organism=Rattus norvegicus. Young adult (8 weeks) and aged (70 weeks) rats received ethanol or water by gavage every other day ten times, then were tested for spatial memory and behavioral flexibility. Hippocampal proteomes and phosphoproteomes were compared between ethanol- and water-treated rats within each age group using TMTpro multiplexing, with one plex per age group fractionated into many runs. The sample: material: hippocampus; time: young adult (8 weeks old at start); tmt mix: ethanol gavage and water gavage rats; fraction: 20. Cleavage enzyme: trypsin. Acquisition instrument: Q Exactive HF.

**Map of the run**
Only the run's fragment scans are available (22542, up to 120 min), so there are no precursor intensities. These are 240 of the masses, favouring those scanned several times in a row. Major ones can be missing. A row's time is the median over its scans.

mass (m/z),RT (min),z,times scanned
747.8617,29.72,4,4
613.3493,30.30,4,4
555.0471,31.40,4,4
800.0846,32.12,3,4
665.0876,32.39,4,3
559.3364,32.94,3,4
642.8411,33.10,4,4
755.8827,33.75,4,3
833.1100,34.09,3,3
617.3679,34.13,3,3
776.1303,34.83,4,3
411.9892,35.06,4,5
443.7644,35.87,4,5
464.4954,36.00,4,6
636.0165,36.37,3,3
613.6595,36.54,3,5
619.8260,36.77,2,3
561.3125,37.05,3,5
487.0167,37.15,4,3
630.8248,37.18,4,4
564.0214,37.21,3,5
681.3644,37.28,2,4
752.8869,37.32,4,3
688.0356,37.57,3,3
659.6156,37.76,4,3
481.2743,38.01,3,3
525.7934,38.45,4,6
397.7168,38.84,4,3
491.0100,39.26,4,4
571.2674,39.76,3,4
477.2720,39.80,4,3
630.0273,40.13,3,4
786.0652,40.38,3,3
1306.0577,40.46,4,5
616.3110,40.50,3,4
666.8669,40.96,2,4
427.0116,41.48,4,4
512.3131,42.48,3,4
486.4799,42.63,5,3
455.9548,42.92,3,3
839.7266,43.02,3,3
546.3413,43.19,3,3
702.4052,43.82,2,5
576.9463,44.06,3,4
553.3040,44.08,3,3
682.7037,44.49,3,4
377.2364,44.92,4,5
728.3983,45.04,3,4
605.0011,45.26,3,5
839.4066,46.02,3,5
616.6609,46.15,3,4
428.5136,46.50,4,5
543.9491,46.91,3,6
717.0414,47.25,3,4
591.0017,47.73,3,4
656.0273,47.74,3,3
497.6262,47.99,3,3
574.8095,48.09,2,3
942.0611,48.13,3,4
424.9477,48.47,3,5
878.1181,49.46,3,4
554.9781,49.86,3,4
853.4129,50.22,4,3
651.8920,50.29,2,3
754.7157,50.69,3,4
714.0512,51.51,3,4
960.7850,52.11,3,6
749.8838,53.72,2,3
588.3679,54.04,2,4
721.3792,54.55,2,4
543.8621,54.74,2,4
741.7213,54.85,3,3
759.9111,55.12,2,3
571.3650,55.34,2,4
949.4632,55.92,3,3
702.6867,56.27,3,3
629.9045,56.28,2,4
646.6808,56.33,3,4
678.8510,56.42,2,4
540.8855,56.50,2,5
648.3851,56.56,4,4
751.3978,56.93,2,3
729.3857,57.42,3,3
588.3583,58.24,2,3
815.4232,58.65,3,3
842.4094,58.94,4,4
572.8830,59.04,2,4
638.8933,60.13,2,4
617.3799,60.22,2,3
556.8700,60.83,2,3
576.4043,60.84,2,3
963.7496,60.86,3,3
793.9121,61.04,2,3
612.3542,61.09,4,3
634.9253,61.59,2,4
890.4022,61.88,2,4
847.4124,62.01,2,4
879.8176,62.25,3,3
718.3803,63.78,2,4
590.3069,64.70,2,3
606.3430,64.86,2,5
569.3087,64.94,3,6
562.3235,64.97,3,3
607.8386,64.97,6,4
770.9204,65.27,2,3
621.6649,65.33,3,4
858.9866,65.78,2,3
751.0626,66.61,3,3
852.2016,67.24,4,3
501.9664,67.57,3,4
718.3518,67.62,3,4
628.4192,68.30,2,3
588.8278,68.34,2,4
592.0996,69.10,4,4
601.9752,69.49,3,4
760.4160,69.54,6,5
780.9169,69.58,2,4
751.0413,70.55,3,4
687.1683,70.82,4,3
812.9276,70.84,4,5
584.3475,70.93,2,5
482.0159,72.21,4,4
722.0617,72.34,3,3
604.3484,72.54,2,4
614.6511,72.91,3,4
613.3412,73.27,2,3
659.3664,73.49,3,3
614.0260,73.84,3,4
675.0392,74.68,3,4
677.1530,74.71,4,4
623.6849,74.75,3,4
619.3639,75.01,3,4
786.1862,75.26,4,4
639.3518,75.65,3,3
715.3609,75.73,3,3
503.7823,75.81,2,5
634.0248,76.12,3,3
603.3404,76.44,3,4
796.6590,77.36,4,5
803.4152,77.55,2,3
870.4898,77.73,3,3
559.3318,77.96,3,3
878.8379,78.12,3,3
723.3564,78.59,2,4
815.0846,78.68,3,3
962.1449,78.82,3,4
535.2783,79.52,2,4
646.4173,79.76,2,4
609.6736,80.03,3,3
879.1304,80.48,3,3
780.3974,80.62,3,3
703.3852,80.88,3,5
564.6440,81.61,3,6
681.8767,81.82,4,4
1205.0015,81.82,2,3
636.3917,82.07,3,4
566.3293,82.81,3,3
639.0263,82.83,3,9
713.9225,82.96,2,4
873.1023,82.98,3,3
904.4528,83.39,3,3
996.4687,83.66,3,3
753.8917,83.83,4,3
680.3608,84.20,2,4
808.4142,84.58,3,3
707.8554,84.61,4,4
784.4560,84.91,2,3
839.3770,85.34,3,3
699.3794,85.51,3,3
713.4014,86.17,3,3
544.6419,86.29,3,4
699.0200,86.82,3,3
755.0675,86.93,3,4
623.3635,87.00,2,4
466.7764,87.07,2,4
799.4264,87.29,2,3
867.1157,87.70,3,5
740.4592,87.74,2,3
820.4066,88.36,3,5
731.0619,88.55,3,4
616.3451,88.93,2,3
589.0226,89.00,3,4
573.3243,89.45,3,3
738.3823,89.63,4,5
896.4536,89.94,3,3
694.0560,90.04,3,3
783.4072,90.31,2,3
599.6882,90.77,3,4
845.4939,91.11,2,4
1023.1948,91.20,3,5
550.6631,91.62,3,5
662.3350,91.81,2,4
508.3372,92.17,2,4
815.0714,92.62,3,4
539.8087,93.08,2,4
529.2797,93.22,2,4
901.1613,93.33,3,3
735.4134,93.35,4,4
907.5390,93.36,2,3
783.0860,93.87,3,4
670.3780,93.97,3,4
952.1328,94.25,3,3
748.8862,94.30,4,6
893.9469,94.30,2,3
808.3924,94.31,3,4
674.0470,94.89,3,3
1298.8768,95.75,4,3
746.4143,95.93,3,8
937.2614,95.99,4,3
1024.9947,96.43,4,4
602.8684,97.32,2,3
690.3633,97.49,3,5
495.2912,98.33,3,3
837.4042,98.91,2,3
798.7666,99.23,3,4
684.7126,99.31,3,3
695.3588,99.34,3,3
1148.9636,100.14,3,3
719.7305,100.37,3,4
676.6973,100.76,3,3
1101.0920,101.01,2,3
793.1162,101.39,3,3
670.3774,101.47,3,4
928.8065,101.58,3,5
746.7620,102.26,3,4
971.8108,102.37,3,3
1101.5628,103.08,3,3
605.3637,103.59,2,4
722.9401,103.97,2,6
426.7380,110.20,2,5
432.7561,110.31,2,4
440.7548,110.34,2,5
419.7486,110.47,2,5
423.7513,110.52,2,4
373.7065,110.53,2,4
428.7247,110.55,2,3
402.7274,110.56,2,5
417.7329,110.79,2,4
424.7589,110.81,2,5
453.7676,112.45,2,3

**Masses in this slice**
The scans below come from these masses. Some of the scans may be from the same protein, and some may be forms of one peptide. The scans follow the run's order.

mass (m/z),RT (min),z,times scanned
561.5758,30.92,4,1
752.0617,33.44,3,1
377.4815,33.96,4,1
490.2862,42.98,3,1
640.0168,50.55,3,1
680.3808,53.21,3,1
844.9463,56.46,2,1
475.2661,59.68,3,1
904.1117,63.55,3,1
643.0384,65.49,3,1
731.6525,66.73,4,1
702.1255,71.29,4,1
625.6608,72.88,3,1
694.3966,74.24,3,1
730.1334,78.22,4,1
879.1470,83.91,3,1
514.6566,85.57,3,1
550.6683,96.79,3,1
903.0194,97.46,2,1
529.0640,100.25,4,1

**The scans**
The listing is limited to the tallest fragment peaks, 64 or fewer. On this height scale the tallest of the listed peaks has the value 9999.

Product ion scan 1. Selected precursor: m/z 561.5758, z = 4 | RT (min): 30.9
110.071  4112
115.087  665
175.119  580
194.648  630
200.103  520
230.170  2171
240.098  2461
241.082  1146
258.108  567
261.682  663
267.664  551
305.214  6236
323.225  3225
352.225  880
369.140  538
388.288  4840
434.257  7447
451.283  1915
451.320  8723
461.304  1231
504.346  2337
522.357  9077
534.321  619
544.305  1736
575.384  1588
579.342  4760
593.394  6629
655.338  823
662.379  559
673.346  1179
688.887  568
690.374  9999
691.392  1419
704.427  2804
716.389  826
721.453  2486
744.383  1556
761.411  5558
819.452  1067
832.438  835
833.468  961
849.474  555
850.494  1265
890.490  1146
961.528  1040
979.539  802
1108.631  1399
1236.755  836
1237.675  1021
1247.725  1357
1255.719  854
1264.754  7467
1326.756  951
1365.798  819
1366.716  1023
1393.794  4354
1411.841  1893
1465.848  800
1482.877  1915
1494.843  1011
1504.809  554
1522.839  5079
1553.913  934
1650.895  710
ID: [TMTpro]-EQQAAK[TMTpro]EEQAAK[TMTpro] 99%
Labelled peaks:
mz,ion
200.10,int QA
240.10,int EQ-H2O
258.11,int EQ
261.68,y2++
305.21,intact tag
434.26,b1+
451.32,y1+
504.35,y2-H2O+
522.36,y2+
534.32,a2+
544.31,b2-H2O+
575.38,y3-H2O+
593.39,y3+
662.38,a3+
673.35,b3-NH3+
688.89,b7-NH3++
690.37,b3+
691.39,int K[TMTpro]EE
704.43,y4-NH3+
721.45,y4+
744.38,b4-NH3+
761.41,b4+
819.45,int K[TMTpro]EEQ
833.47,y5-NH3+
850.49,y5+
961.53,y6-H2O+
979.54,y6+
1236.76,a6+
1247.73,b6-NH3+
1264.75,b6+
1365.80,a7+
1393.79,b7+
1411.84,y7+
1465.85,y8-NH3+
1482.88,y8+
1494.84,a8+
1522.84,b8+
1553.91,y9+
1650.90,b9+

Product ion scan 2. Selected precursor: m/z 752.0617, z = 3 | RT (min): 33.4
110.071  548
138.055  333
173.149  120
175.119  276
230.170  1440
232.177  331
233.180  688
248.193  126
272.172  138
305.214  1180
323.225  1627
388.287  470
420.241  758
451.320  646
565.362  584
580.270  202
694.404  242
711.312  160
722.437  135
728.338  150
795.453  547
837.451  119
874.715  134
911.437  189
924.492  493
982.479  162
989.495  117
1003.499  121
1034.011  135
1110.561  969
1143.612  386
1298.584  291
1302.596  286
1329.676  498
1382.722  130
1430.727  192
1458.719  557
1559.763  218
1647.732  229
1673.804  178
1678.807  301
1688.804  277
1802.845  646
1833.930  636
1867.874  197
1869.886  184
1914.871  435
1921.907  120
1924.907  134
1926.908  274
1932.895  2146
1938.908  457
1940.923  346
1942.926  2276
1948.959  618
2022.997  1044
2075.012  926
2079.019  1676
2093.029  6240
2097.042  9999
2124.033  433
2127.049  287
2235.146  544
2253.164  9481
ID: [TMTpro]-DC[Carbamidomethyl]MK[TMTpro]GEETENK[TMTpro] picked at isotope +1 90%
Labelled peaks:
mz,ion
305.21,intact tag
420.24,b1+
451.32,y1+
565.36,y2+
580.27,b2+
694.40,y3+
711.31,b3+
795.45,y4+
837.45,y9++
924.49,y5+
1110.56,y7+
1143.61,b4+
1329.68,b6+
1430.73,a7+
1458.72,b7+
1559.76,b8+
1688.80,b9+
1802.85,b10+
1833.93,y10+
2253.16,precursor+

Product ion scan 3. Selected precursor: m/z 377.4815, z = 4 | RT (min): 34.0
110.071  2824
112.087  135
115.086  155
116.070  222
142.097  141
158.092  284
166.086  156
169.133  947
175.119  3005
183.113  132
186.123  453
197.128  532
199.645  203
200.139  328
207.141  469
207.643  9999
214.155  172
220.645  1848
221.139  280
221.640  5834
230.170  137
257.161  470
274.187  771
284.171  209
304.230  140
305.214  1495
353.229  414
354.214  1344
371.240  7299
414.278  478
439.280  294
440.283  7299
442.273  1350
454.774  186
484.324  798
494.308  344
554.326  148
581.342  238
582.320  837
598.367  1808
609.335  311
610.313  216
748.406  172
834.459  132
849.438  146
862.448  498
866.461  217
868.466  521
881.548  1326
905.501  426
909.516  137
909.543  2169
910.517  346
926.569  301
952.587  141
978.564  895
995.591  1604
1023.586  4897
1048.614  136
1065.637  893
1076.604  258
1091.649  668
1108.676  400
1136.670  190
ID: [TMTpro]-QGLERLLPVR with a sodium ion in place of a proton (+21.982 Da) (unlocalised) 30%; [TMTpro]-QGLERLLVPR + a sodium ion in place of a proton (+21.982 Da) (site open) 5%
Labelled peaks (top candidate):
mz,ion
112.09,R-NH3 immonium
158.09,y1-NH3+
175.12,y1+
186.12,y3++
257.16,y2-NH3+
274.19,y2+
305.21,intact tag
353.23,y3-H2O+
354.21,y3-NH3+
371.24,y3+
484.32,y4+
995.59,a6+
1023.59,b6+
1108.68,a7+
1136.67,b7+

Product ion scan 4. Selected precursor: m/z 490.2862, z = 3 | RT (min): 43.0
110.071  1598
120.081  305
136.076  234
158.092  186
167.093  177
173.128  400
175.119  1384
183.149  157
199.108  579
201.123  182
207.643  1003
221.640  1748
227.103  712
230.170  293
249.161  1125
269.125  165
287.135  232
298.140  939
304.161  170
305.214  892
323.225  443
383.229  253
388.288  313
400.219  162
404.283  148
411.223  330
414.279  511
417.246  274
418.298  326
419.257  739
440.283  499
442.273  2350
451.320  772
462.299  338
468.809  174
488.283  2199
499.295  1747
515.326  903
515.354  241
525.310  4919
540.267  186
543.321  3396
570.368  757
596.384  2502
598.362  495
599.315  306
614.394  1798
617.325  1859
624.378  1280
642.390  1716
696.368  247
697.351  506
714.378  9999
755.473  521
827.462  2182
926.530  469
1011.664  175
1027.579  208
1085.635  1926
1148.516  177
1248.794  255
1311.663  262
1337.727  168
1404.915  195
ID: [TMTpro]-HTVLPEALER 99%
Labelled peaks:
mz,ion
110.07,H immonium
158.09,y1-NH3+
173.13,int TV-CO
175.12,y1+
199.11,int PE-CO
201.12,int TV
221.64,b1++
227.10,int PE
287.14,y2-NH3+
298.14,int PEA
304.16,y2+
305.21,intact tag
400.22,y3-NH3+
411.22,int LPEA
414.28,a1+
417.25,y3+
442.27,b1+
488.28,y4+
515.33,a2+
525.31,b2-H2O+
540.27,int PEALE
543.32,b2+
599.32,y5-H2O+
614.39,a3+
617.33,y5+
624.38,b3-H2O+
642.39,b3+
696.37,y6-H2O+
697.35,y6-NH3+
714.38,y6+
755.47,b4+
827.46,y7+
926.53,y8+
1027.58,y9+

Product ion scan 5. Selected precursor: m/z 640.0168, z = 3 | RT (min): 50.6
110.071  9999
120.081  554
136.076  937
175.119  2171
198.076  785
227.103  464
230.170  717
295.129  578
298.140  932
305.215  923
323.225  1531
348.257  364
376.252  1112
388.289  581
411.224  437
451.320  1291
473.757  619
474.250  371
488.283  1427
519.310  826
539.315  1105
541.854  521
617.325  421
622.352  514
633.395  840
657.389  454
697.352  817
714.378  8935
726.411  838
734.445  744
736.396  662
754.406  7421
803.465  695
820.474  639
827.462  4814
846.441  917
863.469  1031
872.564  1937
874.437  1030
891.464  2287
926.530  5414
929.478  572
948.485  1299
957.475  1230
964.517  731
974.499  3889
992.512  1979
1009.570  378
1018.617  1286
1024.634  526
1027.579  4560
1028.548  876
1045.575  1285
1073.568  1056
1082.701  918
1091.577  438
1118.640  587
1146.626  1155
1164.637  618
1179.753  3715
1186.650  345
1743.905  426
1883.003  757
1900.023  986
Relative to scan 4, the neutral mass is about 449.19 Da heavier. Recurring here: scan 4's y1+, y4+, y5+, y6+, y7+, y8+ and y9+. Moved by the same mass: scan 4's b1+ to 891.46 (b5+ here), b2+ to 992.51 (b6+ here), b3+ to 1091.58 (b7+ here).
ID: [TMTpro]-AYTNHTVLPEALER 99%
Labelled peaks:
mz,ion
110.07,H immonium
136.08,Y immonium
175.12,y1+
227.10,int PE
298.14,int PEA
305.22,intact tag
348.26,a1+
376.25,b1+
411.22,int LPEA
488.28,y4+
539.32,b2+
617.33,y5+
622.35,b3-H2O+
697.35,y6-NH3+
714.38,y6+
726.41,a4+
736.40,b4-H2O+
754.41,b4+
827.46,y7+
863.47,a5+
874.44,b5-NH3+
891.46,b5+
926.53,y8+
964.52,a6+
974.50,b6-H2O+
992.51,b6+
1009.57,y9-H2O+
1027.58,y9+
1073.57,b7-H2O+
1091.58,b7+
1146.63,y10-H2O+
1164.64,y10+
1186.65,b8-H2O+

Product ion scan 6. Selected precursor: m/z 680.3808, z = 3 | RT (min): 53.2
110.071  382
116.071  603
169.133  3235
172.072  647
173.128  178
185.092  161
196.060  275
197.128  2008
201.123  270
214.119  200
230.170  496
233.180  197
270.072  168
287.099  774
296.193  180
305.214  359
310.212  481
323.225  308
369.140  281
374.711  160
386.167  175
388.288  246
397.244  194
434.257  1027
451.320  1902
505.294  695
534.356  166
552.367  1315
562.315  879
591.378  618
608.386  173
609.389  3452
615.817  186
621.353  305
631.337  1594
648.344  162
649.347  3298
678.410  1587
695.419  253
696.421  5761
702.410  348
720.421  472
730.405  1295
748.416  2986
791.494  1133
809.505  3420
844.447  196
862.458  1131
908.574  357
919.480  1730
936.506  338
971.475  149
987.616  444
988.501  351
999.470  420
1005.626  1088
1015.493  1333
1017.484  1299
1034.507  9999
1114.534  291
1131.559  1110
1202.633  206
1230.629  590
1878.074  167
ID: [TMTpro]-EAGSVNGDPVLSGTK[TMTpro] 99%
Labelled peaks:
mz,ion
169.13,int PV-CO
172.07,int NG
173.13,int LS-CO
197.13,int PV
201.12,int LS
214.12,int VN
287.10,int NGD
296.19,y3-H2O++
305.21,intact tag
310.21,int PVL
386.17,int VNGD
397.24,int PVLS
434.26,b1+
451.32,y1+
505.29,b2+
534.36,y2-H2O+
552.37,y2+
562.32,b3+
591.38,y3-H2O+
609.39,y3+
621.35,a4+
631.34,b4-H2O+
649.35,b4+
678.41,y4-H2O+
696.42,y4+
720.42,a5+
730.41,b5-H2O+
748.42,b5+
791.49,y5-H2O+
809.51,y5+
844.45,b6-H2O+
862.46,b6+
908.57,y6+
919.48,b7+
987.62,y7-H2O+
1005.63,y7+
1017.48,b8-NH3+
1034.51,b8+
1114.53,b9-NH3+
1131.56,b9+
1202.63,a10+
1230.63,b10+

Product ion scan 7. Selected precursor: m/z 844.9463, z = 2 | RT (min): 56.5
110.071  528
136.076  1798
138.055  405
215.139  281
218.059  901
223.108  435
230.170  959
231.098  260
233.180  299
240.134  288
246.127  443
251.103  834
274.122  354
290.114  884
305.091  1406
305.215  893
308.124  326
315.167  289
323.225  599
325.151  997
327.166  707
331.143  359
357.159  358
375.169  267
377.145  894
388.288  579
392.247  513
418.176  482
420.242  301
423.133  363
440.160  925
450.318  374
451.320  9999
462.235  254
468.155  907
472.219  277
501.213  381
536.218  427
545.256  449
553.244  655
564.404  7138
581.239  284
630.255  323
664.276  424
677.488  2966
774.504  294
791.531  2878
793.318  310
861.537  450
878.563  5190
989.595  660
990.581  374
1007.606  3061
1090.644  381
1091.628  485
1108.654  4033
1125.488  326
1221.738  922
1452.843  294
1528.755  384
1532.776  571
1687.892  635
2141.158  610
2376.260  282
ID: YSGC[Carbamidomethyl]LTESNLIK[TMTpro] 99%
Labelled peaks:
mz,ion
136.08,Y immonium
215.14,int LT
218.06,int GC[Carbamidomethyl]
223.11,a2+
231.10,int TE
246.13,int C[Carbamidomethyl]L-CO
251.10,b2+
274.12,int C[Carbamidomethyl]L
290.11,b3-H2O+
305.09,int SGC[Carbamidomethyl]
305.22,intact tag
308.12,b3+
315.17,int SNL
331.14,int GC[Carbamidomethyl]L
357.16,int C[Carbamidomethyl]LT-H2O
375.17,int C[Carbamidomethyl]LT
418.18,int SGC[Carbamidomethyl]L
440.16,a4+
451.32,y1+
468.16,b4+
553.24,a5+
564.40,y2+
581.24,b5+
664.28,b6-H2O+
677.49,y3+
774.50,y4-NH3+
791.53,y4+
793.32,b7-H2O+
861.54,y5-NH3+
878.56,y5+
989.60,y6-H2O+
990.58,y6-NH3+
1007.61,y6+
1090.64,y7-H2O+
1091.63,y7-NH3+
1108.65,y7+
1125.49,b10+
1221.74,y8+

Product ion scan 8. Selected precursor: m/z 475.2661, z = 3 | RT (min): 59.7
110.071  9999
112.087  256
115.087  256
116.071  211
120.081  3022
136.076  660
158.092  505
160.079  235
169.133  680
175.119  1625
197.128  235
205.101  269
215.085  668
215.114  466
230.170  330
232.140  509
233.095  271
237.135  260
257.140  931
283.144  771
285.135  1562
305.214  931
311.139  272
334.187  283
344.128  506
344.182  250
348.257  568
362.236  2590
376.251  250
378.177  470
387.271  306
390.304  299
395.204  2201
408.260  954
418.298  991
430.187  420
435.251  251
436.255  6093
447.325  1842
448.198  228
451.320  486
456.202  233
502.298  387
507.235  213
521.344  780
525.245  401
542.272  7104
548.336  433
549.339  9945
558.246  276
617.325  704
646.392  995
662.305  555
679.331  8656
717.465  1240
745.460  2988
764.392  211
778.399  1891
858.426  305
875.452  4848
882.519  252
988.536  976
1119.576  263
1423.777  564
ID: [TMTpro]-MLPVHFYGR 99%
Labelled peaks:
mz,ion
110.07,H immonium
112.09,R-NH3 immonium
120.08,F immonium
136.08,Y immonium
158.09,y1-NH3+
169.13,int PV-CO
175.12,y1+
197.13,int PV
215.11,y2-NH3+
232.14,y2+
237.14,int VH
257.14,int HF-CO
283.14,int FY-CO
285.14,int HF
305.21,intact tag
311.14,int FY
334.19,int PVH
378.18,y3-NH3+
395.20,y3+
408.26,a1+
436.26,b1+
448.20,int HFY
521.34,a2+
525.25,y4-NH3+
542.27,y4+
549.34,b2+
646.39,b3+
662.31,y5-NH3+
679.33,y5+
717.47,a4+
745.46,b4+
778.40,y6+
858.43,y7-NH3+
875.45,y7+
882.52,b5+
988.54,y8+
1423.78,precursor+

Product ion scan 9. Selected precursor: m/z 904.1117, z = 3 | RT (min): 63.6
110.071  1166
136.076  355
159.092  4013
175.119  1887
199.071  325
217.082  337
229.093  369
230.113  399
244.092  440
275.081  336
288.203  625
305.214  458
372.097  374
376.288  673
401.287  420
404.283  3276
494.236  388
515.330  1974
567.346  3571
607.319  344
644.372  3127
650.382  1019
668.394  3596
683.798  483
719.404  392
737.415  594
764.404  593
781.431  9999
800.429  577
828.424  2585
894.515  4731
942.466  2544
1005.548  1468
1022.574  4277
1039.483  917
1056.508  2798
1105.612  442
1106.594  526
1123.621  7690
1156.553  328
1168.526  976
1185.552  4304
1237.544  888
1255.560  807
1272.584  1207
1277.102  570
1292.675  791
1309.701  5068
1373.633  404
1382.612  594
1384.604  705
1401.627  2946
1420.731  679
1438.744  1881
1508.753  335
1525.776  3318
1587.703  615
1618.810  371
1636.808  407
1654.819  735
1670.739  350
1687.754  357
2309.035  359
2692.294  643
ID: [TMTpro]-VYTC[Carbamidomethyl]NNESEWTQIHENIIR 99%
Labelled peaks:
mz,ion
110.07,H immonium
136.08,Y immonium
159.09,W immonium
175.12,y1+
199.07,int ES-H2O
217.08,int ES
229.09,int NN
230.11,int TQ
244.09,int NE
275.08,int C[Carbamidomethyl]N
288.20,y2+
305.21,intact tag
376.29,a1+
401.29,y3+
404.28,b1+
494.24,int IHEN
515.33,y4+
567.35,b2+
644.37,y5+
650.38,b3-H2O+
668.39,b3+
764.40,y6-NH3+
781.43,y6+
800.43,a4+
828.42,b4+
894.52,y7+
942.47,b5+
1005.55,y8-NH3+
1022.57,y8+
1039.48,b6-NH3+
1056.51,b6+
1105.61,y9-H2O+
1106.59,y9-NH3+
1123.62,y9+
1168.53,b7-NH3+
1185.55,b7+
1255.56,b8-NH3+
1272.58,b8+
1292.68,y10-NH3+
1309.70,y10+
1373.63,a9+
1384.60,b9-NH3+
1401.63,b9+
1420.73,y11-H2O+
1438.74,y11+
1508.75,y12-NH3+
1525.78,y12+
1587.70,b10+
1636.81,y13-H2O+
1654.82,y13+
1670.74,b11-H2O+

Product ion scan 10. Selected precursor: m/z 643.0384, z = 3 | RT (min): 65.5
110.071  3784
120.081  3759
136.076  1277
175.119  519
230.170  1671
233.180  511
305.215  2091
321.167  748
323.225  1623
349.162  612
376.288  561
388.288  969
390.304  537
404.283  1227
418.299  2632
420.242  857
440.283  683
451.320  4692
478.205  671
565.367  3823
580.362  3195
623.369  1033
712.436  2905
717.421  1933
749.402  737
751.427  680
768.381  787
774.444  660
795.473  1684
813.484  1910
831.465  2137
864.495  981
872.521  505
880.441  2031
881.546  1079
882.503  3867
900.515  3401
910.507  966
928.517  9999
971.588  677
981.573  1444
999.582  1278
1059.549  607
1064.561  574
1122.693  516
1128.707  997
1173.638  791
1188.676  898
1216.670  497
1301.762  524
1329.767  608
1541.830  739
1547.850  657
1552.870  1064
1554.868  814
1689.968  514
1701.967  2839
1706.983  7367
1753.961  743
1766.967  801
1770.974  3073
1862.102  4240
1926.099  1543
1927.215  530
ID: [TMTpro]-LFFTSVPGGHEK[TMTpro] 99%
Labelled peaks:
mz,ion
110.07,H immonium
120.08,F immonium
305.22,intact tag
349.16,int PGGH
390.30,a1+
418.30,b1+
451.32,y1+
478.21,int PGGHE
565.37,b2+
580.36,y2+
712.44,b3+
717.42,y3+
774.44,y4+
795.47,b4-H2O+
813.48,b4+
831.47,y5+
872.52,a5+
882.50,b5-H2O+
900.52,b5+
910.51,y6-H2O+
928.52,y6+
971.59,a6+
981.57,b6-H2O+
999.58,b6+
Looks chimeric with: [TMTpro]-LM[Oxidation]EADIAIQGDK[TMTpro], charge 3, m/z 643.36; its peaks: y3+ 623.37, y4+ 751.43, b5+ 880.44, b7+ 1064.56

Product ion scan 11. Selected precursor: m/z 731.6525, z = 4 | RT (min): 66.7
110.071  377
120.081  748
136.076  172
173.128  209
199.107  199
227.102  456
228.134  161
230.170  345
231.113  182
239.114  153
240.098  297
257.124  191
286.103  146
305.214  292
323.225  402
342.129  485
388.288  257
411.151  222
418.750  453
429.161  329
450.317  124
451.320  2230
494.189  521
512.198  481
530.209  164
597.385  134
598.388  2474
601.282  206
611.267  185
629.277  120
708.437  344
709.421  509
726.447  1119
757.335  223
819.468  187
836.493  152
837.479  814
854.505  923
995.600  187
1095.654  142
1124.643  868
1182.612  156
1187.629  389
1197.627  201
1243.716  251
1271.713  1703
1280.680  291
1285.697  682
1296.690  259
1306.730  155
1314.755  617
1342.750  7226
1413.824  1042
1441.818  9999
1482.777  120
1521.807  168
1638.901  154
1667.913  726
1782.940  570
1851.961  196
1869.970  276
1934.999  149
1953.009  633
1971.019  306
ID: [TMTpro]-EK[TMTpro]EEFAVPEN[Deamidated]STVQQFK[TMTpro] 98%
Labelled peaks:
mz,ion
120.08,F immonium
199.11,int PE-CO
227.10,int PE
228.13,int VQ
257.12,int QQ
305.21,intact tag
342.13,int PEN[Deamidated]
429.16,int PEN[Deamidated]S
451.32,y1+
530.21,int PEN[Deamidated]ST
598.39,y2+
629.28,int PEN[Deamidated]STV
708.44,y3-H2O+
709.42,y3-NH3+
726.45,y3+
836.49,y4-H2O+
837.48,y4-NH3+
854.51,y4+
995.60,b3+
1124.64,b4+
1243.72,a5+
1271.71,b5+
1314.76,a6+
1342.75,b6+
1413.82,a7+
1441.82,b7+
1482.78,y10+
1667.91,b9+
1782.94,b10+
1851.96,b11-H2O+
1869.97,b11+
1953.01,b12-H2O+
1971.02,b12+

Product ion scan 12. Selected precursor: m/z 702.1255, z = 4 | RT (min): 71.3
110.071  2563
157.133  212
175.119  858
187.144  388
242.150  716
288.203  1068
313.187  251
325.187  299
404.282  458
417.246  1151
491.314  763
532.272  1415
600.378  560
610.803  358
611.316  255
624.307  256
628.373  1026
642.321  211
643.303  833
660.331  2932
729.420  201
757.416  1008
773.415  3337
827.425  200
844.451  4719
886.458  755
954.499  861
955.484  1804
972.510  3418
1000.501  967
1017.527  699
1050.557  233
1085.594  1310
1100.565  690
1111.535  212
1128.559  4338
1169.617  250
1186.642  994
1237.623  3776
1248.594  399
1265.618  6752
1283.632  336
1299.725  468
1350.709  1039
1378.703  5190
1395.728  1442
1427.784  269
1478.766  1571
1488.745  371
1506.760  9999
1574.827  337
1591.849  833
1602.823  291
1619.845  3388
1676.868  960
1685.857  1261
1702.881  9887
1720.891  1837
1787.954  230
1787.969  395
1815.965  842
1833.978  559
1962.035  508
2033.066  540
ID: [TMTpro]-VSHEENQHLQLTIQALQDELR 99%
Labelled peaks:
mz,ion
110.07,H immonium
175.12,y1+
242.15,int LQ
288.20,y2+
313.19,int IQA
404.28,b1+
417.25,y3+
491.31,b2+
532.27,y4+
600.38,a3+
624.31,b8-H2O++
628.37,b3+
642.32,y5-H2O+
643.30,y5-NH3+
660.33,y5+
729.42,a4+
757.42,b4+
773.42,y6+
827.43,y7-NH3+
844.45,y7+
886.46,b5+
954.50,y8-H2O+
955.48,y8-NH3+
972.51,y8+
1000.50,b6+
1085.59,y9+
1100.57,a7+
1111.54,b7-NH3+
1128.56,b7+
1169.62,y10-NH3+
1186.64,y10+
1237.62,a8+
1248.59,b8-NH3+
1265.62,b8+
1299.73,y11+
1350.71,a9+
1378.70,b9+
1427.78,y12+
1478.77,a10+
1488.75,b10-H2O+
1506.76,b10+
1591.85,a11+
1602.82,b11-NH3+
1619.85,b11+
1702.88,b12-H2O+
1720.89,b12+
1787.97,y15-H2O+
1815.97,b13-H2O+
1833.98,b13+
1962.04,b14+
2033.07,b15+

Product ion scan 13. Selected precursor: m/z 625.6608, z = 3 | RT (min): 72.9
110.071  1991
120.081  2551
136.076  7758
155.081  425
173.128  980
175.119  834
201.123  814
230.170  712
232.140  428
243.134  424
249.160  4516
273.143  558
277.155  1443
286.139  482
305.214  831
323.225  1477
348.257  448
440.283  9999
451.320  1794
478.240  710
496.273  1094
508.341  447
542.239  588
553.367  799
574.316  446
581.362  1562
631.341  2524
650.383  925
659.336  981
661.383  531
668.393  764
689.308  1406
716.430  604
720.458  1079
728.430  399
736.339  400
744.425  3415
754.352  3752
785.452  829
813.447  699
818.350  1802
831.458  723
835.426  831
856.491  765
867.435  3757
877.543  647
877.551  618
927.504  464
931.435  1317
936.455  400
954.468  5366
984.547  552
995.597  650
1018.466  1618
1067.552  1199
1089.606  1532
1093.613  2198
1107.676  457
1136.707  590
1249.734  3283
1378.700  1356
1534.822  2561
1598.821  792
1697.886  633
ID: [TMTpro]-IYYLSLEFYM[Oxidation]GR 99%
Labelled peaks:
mz,ion
120.08,F immonium
136.08,Y immonium
175.12,y1+
232.14,y2+
305.21,intact tag
478.24,y4-CH4SO+
542.24,y4+
553.37,a2+
581.36,b2+
689.31,y5+
716.43,a3+
744.43,b3+
754.35,y6-CH4SO+
818.35,y6+
867.44,y7-CH4SO+
931.44,y7+
954.47,y8-CH4SO+
1018.47,y8+
1067.55,y9-CH4SO+
Looks chimeric with: [TMTpro]-YIFGAQVAPATK[TMTpro], charge 3, m/z 625.37; its peaks: y1+ 451.32, y4+ 720.46, b3+ 728.43, b4+ 785.45, b5+ 856.49, b6+ 984.55

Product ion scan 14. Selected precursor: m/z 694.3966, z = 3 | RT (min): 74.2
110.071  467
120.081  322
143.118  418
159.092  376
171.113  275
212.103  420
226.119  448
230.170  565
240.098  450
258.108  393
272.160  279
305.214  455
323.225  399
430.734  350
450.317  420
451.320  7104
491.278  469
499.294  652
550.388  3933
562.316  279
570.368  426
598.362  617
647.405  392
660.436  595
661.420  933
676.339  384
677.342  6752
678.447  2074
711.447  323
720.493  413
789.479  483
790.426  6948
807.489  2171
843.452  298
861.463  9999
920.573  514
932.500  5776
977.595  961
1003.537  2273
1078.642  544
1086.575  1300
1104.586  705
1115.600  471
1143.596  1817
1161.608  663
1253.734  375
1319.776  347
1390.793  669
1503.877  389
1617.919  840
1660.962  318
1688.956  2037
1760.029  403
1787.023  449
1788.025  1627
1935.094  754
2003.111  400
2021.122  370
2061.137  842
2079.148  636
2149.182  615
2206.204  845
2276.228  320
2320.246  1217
ID: [TMTpro]-ADADLAAATGLEQVK[TMTpro] 99%
Labelled peaks:
mz,ion
143.12,int GL-CO
171.11,int GL
240.10,int EQ-H2O
258.11,int EQ
272.16,int TGL
305.21,intact tag
451.32,y1+
491.28,b2+
550.39,y2+
562.32,b3+
660.44,y3-H2O+
661.42,y3-NH3+
677.34,b4+
678.45,y3+
789.48,y4-H2O+
790.43,b5+
807.49,y4+
843.45,b6-H2O+
861.46,b6+
920.57,y5+
932.50,b7+
977.60,y6+
1003.54,b8+
1078.64,y7+
1086.58,b9-H2O+
1104.59,b9+
1143.60,b10-H2O+
1161.61,b10+

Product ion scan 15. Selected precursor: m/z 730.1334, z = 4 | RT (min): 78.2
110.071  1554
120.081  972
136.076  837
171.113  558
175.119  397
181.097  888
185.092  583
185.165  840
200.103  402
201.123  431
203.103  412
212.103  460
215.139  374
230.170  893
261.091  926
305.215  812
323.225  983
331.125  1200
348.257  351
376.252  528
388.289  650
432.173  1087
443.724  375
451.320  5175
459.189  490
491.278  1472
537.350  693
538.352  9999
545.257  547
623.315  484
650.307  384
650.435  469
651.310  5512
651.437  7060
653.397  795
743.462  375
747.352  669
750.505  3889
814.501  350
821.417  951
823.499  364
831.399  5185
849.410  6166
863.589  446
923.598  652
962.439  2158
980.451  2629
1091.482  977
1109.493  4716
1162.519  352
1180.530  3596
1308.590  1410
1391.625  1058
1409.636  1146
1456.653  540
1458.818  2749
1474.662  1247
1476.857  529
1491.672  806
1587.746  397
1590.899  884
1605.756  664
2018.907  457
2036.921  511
ID: [TMTpro]-ADC[Carbamidomethyl]PTMEAQTTLTTNDIVISK[TMTpro] 99%
Labelled peaks:
mz,ion
185.09,int TT-H2O
200.10,int AQ
201.12,int IS
203.10,int TT
215.14,int TL
261.09,int ME
305.22,intact tag
331.13,int TND
348.26,a1+
376.25,b1+
432.17,int TTND
451.32,y1+
459.19,int PTME
491.28,b2+
538.35,y2+
623.32,a3+
651.31,b3+
651.44,y3+
750.51,y4+
821.42,a5+
831.40,b5-H2O+
849.41,b5+
863.59,y5+
962.44,b6-H2O+
980.45,b6+
1091.48,b7-H2O+
1109.49,b7+
1162.52,b8-H2O+
1180.53,b8+
1308.59,b9+
1391.63,b10-H2O+
1409.64,b10+
1605.76,b12-H2O+
2036.92,b16-H2O+

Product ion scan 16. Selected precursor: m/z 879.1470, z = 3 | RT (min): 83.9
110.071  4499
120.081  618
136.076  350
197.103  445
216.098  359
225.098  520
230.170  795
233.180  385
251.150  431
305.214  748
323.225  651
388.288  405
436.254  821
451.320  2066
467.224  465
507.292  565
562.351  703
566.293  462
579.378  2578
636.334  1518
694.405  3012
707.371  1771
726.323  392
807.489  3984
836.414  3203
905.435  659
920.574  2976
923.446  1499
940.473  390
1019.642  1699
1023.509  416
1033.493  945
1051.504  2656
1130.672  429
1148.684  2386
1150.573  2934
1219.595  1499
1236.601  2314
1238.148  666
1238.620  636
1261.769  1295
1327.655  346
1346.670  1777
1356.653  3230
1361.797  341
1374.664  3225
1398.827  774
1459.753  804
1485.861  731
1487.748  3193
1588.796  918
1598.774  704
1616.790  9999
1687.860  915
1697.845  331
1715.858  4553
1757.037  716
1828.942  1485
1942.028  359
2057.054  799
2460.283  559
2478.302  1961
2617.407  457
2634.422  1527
ID: [TMTpro]-MAEAESQVSHLEVILDQK[TMTpro] 99%
Labelled peaks:
mz,ion
110.07,H immonium
197.10,int SH-CO
216.10,int SQ
225.10,int SH
251.15,int HL
305.21,intact tag
436.25,b1+
451.32,y1+
467.22,int SHLE
507.29,b2+
562.35,y2-NH3+
579.38,y2+
636.33,b3+
694.41,y3+
707.37,b4+
807.49,y4+
836.41,b5+
905.44,b6-H2O+
920.57,y5+
923.45,b6+
1019.64,y6+
1023.51,a7+
1033.49,b7-H2O+
1051.50,b7+
1130.67,y7-H2O+
1148.68,y7+
1150.57,b8+
1219.60,b9-H2O+
1261.77,y8+
1346.67,a10+
1356.65,b10-H2O+
1374.66,b10+
1398.83,y9+
1459.75,a11+
1485.86,y10+
1487.75,b11+
1588.80,a12+
1598.77,b12-H2O+
1616.79,b12+
1687.86,a13+
1697.85,b13-H2O+
1715.86,b13+
1828.94,b14+
1942.03,b15+
2057.05,b16+

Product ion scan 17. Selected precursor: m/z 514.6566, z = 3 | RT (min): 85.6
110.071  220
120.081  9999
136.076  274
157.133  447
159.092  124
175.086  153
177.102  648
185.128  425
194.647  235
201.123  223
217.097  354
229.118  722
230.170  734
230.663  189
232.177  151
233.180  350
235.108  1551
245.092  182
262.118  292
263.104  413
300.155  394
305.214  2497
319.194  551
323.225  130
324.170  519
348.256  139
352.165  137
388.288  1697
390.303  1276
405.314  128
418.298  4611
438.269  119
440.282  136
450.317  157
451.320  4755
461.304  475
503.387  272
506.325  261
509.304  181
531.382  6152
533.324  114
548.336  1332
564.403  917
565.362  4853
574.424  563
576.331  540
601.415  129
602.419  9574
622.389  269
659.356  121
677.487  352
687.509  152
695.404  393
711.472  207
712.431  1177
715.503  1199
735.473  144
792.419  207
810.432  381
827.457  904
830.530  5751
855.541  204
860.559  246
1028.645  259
ID: [TMTpro]-ILALDFNK[TMTpro] 99%
Labelled peaks:
mz,ion
120.08,F immonium
157.13,int LA-CO
185.13,int LA
201.12,int LD-CO
229.12,int LD
235.11,int DF-CO
262.12,int FN
263.10,int DF
300.16,int ALD
305.21,intact tag
390.30,a1+
418.30,b1+
451.32,y1+
503.39,a2+
531.38,b2+
548.34,y2-NH3+
565.36,y2+
574.42,a3+
602.42,b3+
687.51,a4+
695.40,y3-NH3+
712.43,y3+
715.50,b4+
810.43,y4-NH3+
827.46,y4+
830.53,b5+

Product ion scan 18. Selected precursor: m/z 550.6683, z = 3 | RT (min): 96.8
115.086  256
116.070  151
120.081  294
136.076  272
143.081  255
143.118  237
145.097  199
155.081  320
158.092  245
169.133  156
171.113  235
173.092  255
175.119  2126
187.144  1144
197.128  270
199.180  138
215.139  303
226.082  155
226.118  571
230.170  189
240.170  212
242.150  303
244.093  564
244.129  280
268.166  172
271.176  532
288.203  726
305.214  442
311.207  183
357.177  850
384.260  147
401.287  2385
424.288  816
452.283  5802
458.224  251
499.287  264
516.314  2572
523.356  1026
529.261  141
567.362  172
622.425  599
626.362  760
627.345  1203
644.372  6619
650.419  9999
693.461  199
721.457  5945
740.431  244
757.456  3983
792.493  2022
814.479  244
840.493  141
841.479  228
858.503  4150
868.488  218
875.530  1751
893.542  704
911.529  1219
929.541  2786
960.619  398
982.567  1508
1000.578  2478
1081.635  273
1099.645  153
ID: [TMTpro]-FVVAATLQDIIR 99%
Labelled peaks:
mz,ion
115.09,int AA-CO
120.08,F immonium
143.08,int AA
143.12,int VA-CO
145.10,int AT-CO
155.08,int AT-H2O
158.09,y1-NH3+
171.11,int VA
173.09,int AT
175.12,y1+
187.14,int TL-CO
197.13,int TL-H2O
215.14,int TL
226.12,int AAT-H2O
242.15,int LQ
244.09,int QD
244.13,int AAT
271.18,y2-NH3+
288.20,y2+
305.21,intact tag
357.18,int LQD
384.26,y3-NH3+
401.29,y3+
424.29,a1+
452.28,b1+
458.22,int TLQD
499.29,y4-NH3+
516.31,y4+
523.36,a2+
622.43,a3+
626.36,y5-H2O+
627.35,y5-NH3+
644.37,y5+
650.42,b3+
693.46,a4+
721.46,b4+
740.43,y6-NH3+
757.46,y6+
792.49,b5+
840.49,y7-H2O+
841.48,y7-NH3+
858.50,y7+
875.53,b6-H2O+
893.54,b6+
911.53,y8-H2O+
929.54,y8+
982.57,y9-H2O+
1000.58,y9+
1081.64,y10-H2O+
1099.65,y10+

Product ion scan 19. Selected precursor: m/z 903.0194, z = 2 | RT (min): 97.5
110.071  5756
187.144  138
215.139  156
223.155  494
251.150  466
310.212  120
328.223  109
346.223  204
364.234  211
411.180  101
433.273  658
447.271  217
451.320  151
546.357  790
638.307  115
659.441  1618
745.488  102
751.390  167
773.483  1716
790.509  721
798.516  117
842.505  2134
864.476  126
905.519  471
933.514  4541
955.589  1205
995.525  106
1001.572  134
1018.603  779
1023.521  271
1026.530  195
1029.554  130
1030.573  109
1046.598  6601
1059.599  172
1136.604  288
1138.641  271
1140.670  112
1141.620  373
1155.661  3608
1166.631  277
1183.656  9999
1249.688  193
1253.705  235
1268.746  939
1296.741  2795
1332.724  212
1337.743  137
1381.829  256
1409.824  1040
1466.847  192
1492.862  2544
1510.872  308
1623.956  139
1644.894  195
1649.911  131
ID: [TMTpro]-QLLNC[Carbamidomethyl]LHIITLY 99%
Labelled peaks:
mz,ion
110.07,H immonium
187.14,int IT-CO
215.14,int IT
223.16,int LH-CO
251.15,int LH
310.21,int IIT-H2O
328.22,int IIT
364.23,int LHI
411.18,int C[Carbamidomethyl]LH
433.27,b1+
546.36,b2+
659.44,b3+
745.49,a4+
773.48,b4+
905.52,a5+
933.51,b5+
1018.60,a6+
1046.60,b6+
1155.66,a7+
1166.63,b7-NH3+
1183.66,b7+
1268.75,a8+
1296.74,b8+
1381.83,a9+
1409.82,b9+
1492.86,b10-H2O+
1510.87,b10+
1623.96,b11+

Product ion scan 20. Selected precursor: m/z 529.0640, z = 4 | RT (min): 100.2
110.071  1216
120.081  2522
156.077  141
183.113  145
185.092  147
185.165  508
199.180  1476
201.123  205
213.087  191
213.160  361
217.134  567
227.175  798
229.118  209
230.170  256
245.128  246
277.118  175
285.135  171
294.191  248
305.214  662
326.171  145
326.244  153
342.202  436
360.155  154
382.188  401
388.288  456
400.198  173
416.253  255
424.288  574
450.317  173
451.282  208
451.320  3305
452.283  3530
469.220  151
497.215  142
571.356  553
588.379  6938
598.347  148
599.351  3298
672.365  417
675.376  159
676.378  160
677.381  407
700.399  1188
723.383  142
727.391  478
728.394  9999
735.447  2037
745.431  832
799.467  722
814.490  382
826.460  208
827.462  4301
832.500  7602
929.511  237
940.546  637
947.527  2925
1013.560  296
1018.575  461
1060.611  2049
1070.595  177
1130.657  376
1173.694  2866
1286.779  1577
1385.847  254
ID: [TMTpro]-FFEVILIDPFHK[TMTpro] 99%
Labelled peaks:
mz,ion
110.07,H immonium
120.08,F immonium
185.09,int DP-CO
185.17,int VI-CO
199.18,int IL-CO
201.12,int EV-CO
213.09,int DP
213.16,int VI
217.13,int PF-CO
227.18,int IL
229.12,int EV
245.13,int PF
277.12,int FE
285.14,int FH
305.21,intact tag
326.17,int IDP
326.24,int VIL
342.20,int EVI
360.16,int DPF
382.19,int PFH
424.29,a1+
451.32,y1+
452.28,b1+
497.22,int DPFH
571.36,a2+
588.38,y2+
599.35,b2+
700.40,a3+
728.39,b3+
735.45,y3+
799.47,a4+
814.49,y4-H2O+
827.46,b4+
832.50,y4+
929.51,y5-H2O+
940.55,b5+
947.53,y5+
1060.61,y6+
1173.69,y7+
1286.78,y8+
1385.85,y9+

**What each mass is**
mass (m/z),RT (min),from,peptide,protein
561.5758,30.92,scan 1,[TMTpro]-EQQAAK[TMTpro]EEQAAK[TMTpro],Custos
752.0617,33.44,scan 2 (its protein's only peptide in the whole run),[TMTpro]-DC[Carbamidomethyl]MK[TMTpro]GEETENK[TMTpro] picked at isotope +1,Dock3 (rests on one peptide)
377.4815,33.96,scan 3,[TMTpro]-QGLERLLPVR with a sodium ion in place of a proton (+21.982 Da) (unlocalised) (only a guess),-
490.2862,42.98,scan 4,[TMTpro]-HTVLPEALER,Pygb (or a close relative)
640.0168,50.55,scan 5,[TMTpro]-AYTNHTVLPEALER,Pygb (or a close relative)
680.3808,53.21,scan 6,[TMTpro]-EAGSVNGDPVLSGTK[TMTpro],Custos
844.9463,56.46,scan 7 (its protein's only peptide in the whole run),YSGC[Carbamidomethyl]LTESNLIK[TMTpro],Tgm2 (rests on one peptide)
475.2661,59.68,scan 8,[TMTpro]-MLPVHFYGR,Pygb (or a close relative)
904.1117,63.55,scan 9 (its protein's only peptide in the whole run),[TMTpro]-VYTC[Carbamidomethyl]NNESEWTQIHENIIR,Dock3 (rests on one peptide)
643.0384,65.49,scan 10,[TMTpro]-LFFTSVPGGHEK[TMTpro],Custos
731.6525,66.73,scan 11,[TMTpro]-EK[TMTpro]EEFAVPEN[Deamidated]STVQQFK[TMTpro],Ubqln2
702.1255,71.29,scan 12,[TMTpro]-VSHEENQHLQLTIQALQDELR,Erc2
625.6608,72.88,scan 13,[TMTpro]-IYYLSLEFYM[Oxidation]GR,Pygb
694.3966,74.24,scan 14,[TMTpro]-ADADLAAATGLEQVK[TMTpro],Custos
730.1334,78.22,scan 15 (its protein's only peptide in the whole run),[TMTpro]-ADC[Carbamidomethyl]PTMEAQTTLTTNDIVISK[TMTpro],Ik (rests on one peptide)
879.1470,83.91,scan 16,[TMTpro]-MAEAESQVSHLEVILDQK[TMTpro],Erc2
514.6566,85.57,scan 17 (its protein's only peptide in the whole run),[TMTpro]-ILALDFNK[TMTpro],Lrrc10b (rests on one peptide)
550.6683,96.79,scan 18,[TMTpro]-FVVAATLQDIIR,Pygb (or a close relative)
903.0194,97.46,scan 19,[TMTpro]-QLLNC[Carbamidomethyl]LHIITLY,Pygb (or a close relative)
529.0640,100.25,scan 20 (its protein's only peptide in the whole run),[TMTpro]-FFEVILIDPFHK[TMTpro],Rpl15 (rests on one peptide)

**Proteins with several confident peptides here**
- Scans 1, 6, 10 and 14: 4 peptides of Protein CUSTOS (Custos, Q5I034). These scans cover residues 125-136, 144-155 and 220-249 of its 277 residues.
- Scans 2 and 9: 2 peptides of Dedicator of cyto-kinesis 3 (Dock3, F1M4N6). These scans cover residues 344-362 and 1205-1215 of its 2071 residues.
- Scans 4, 5, 8, 13, 18 and 19: 6 peptides of Glycogen phosphorylase, brain form (Pygb, P53534). These scans cover residues 83-94, 198-206, 299-310, 374-387 and 577-588 of its 838 residues. 5 of the peptides could also come from a close relative.
- Scans 12 and 16: 2 peptides of ERC protein 2 (Erc2, Q8K3M6). These scans cover residues 213-233 and 332-349 of its 957 residues.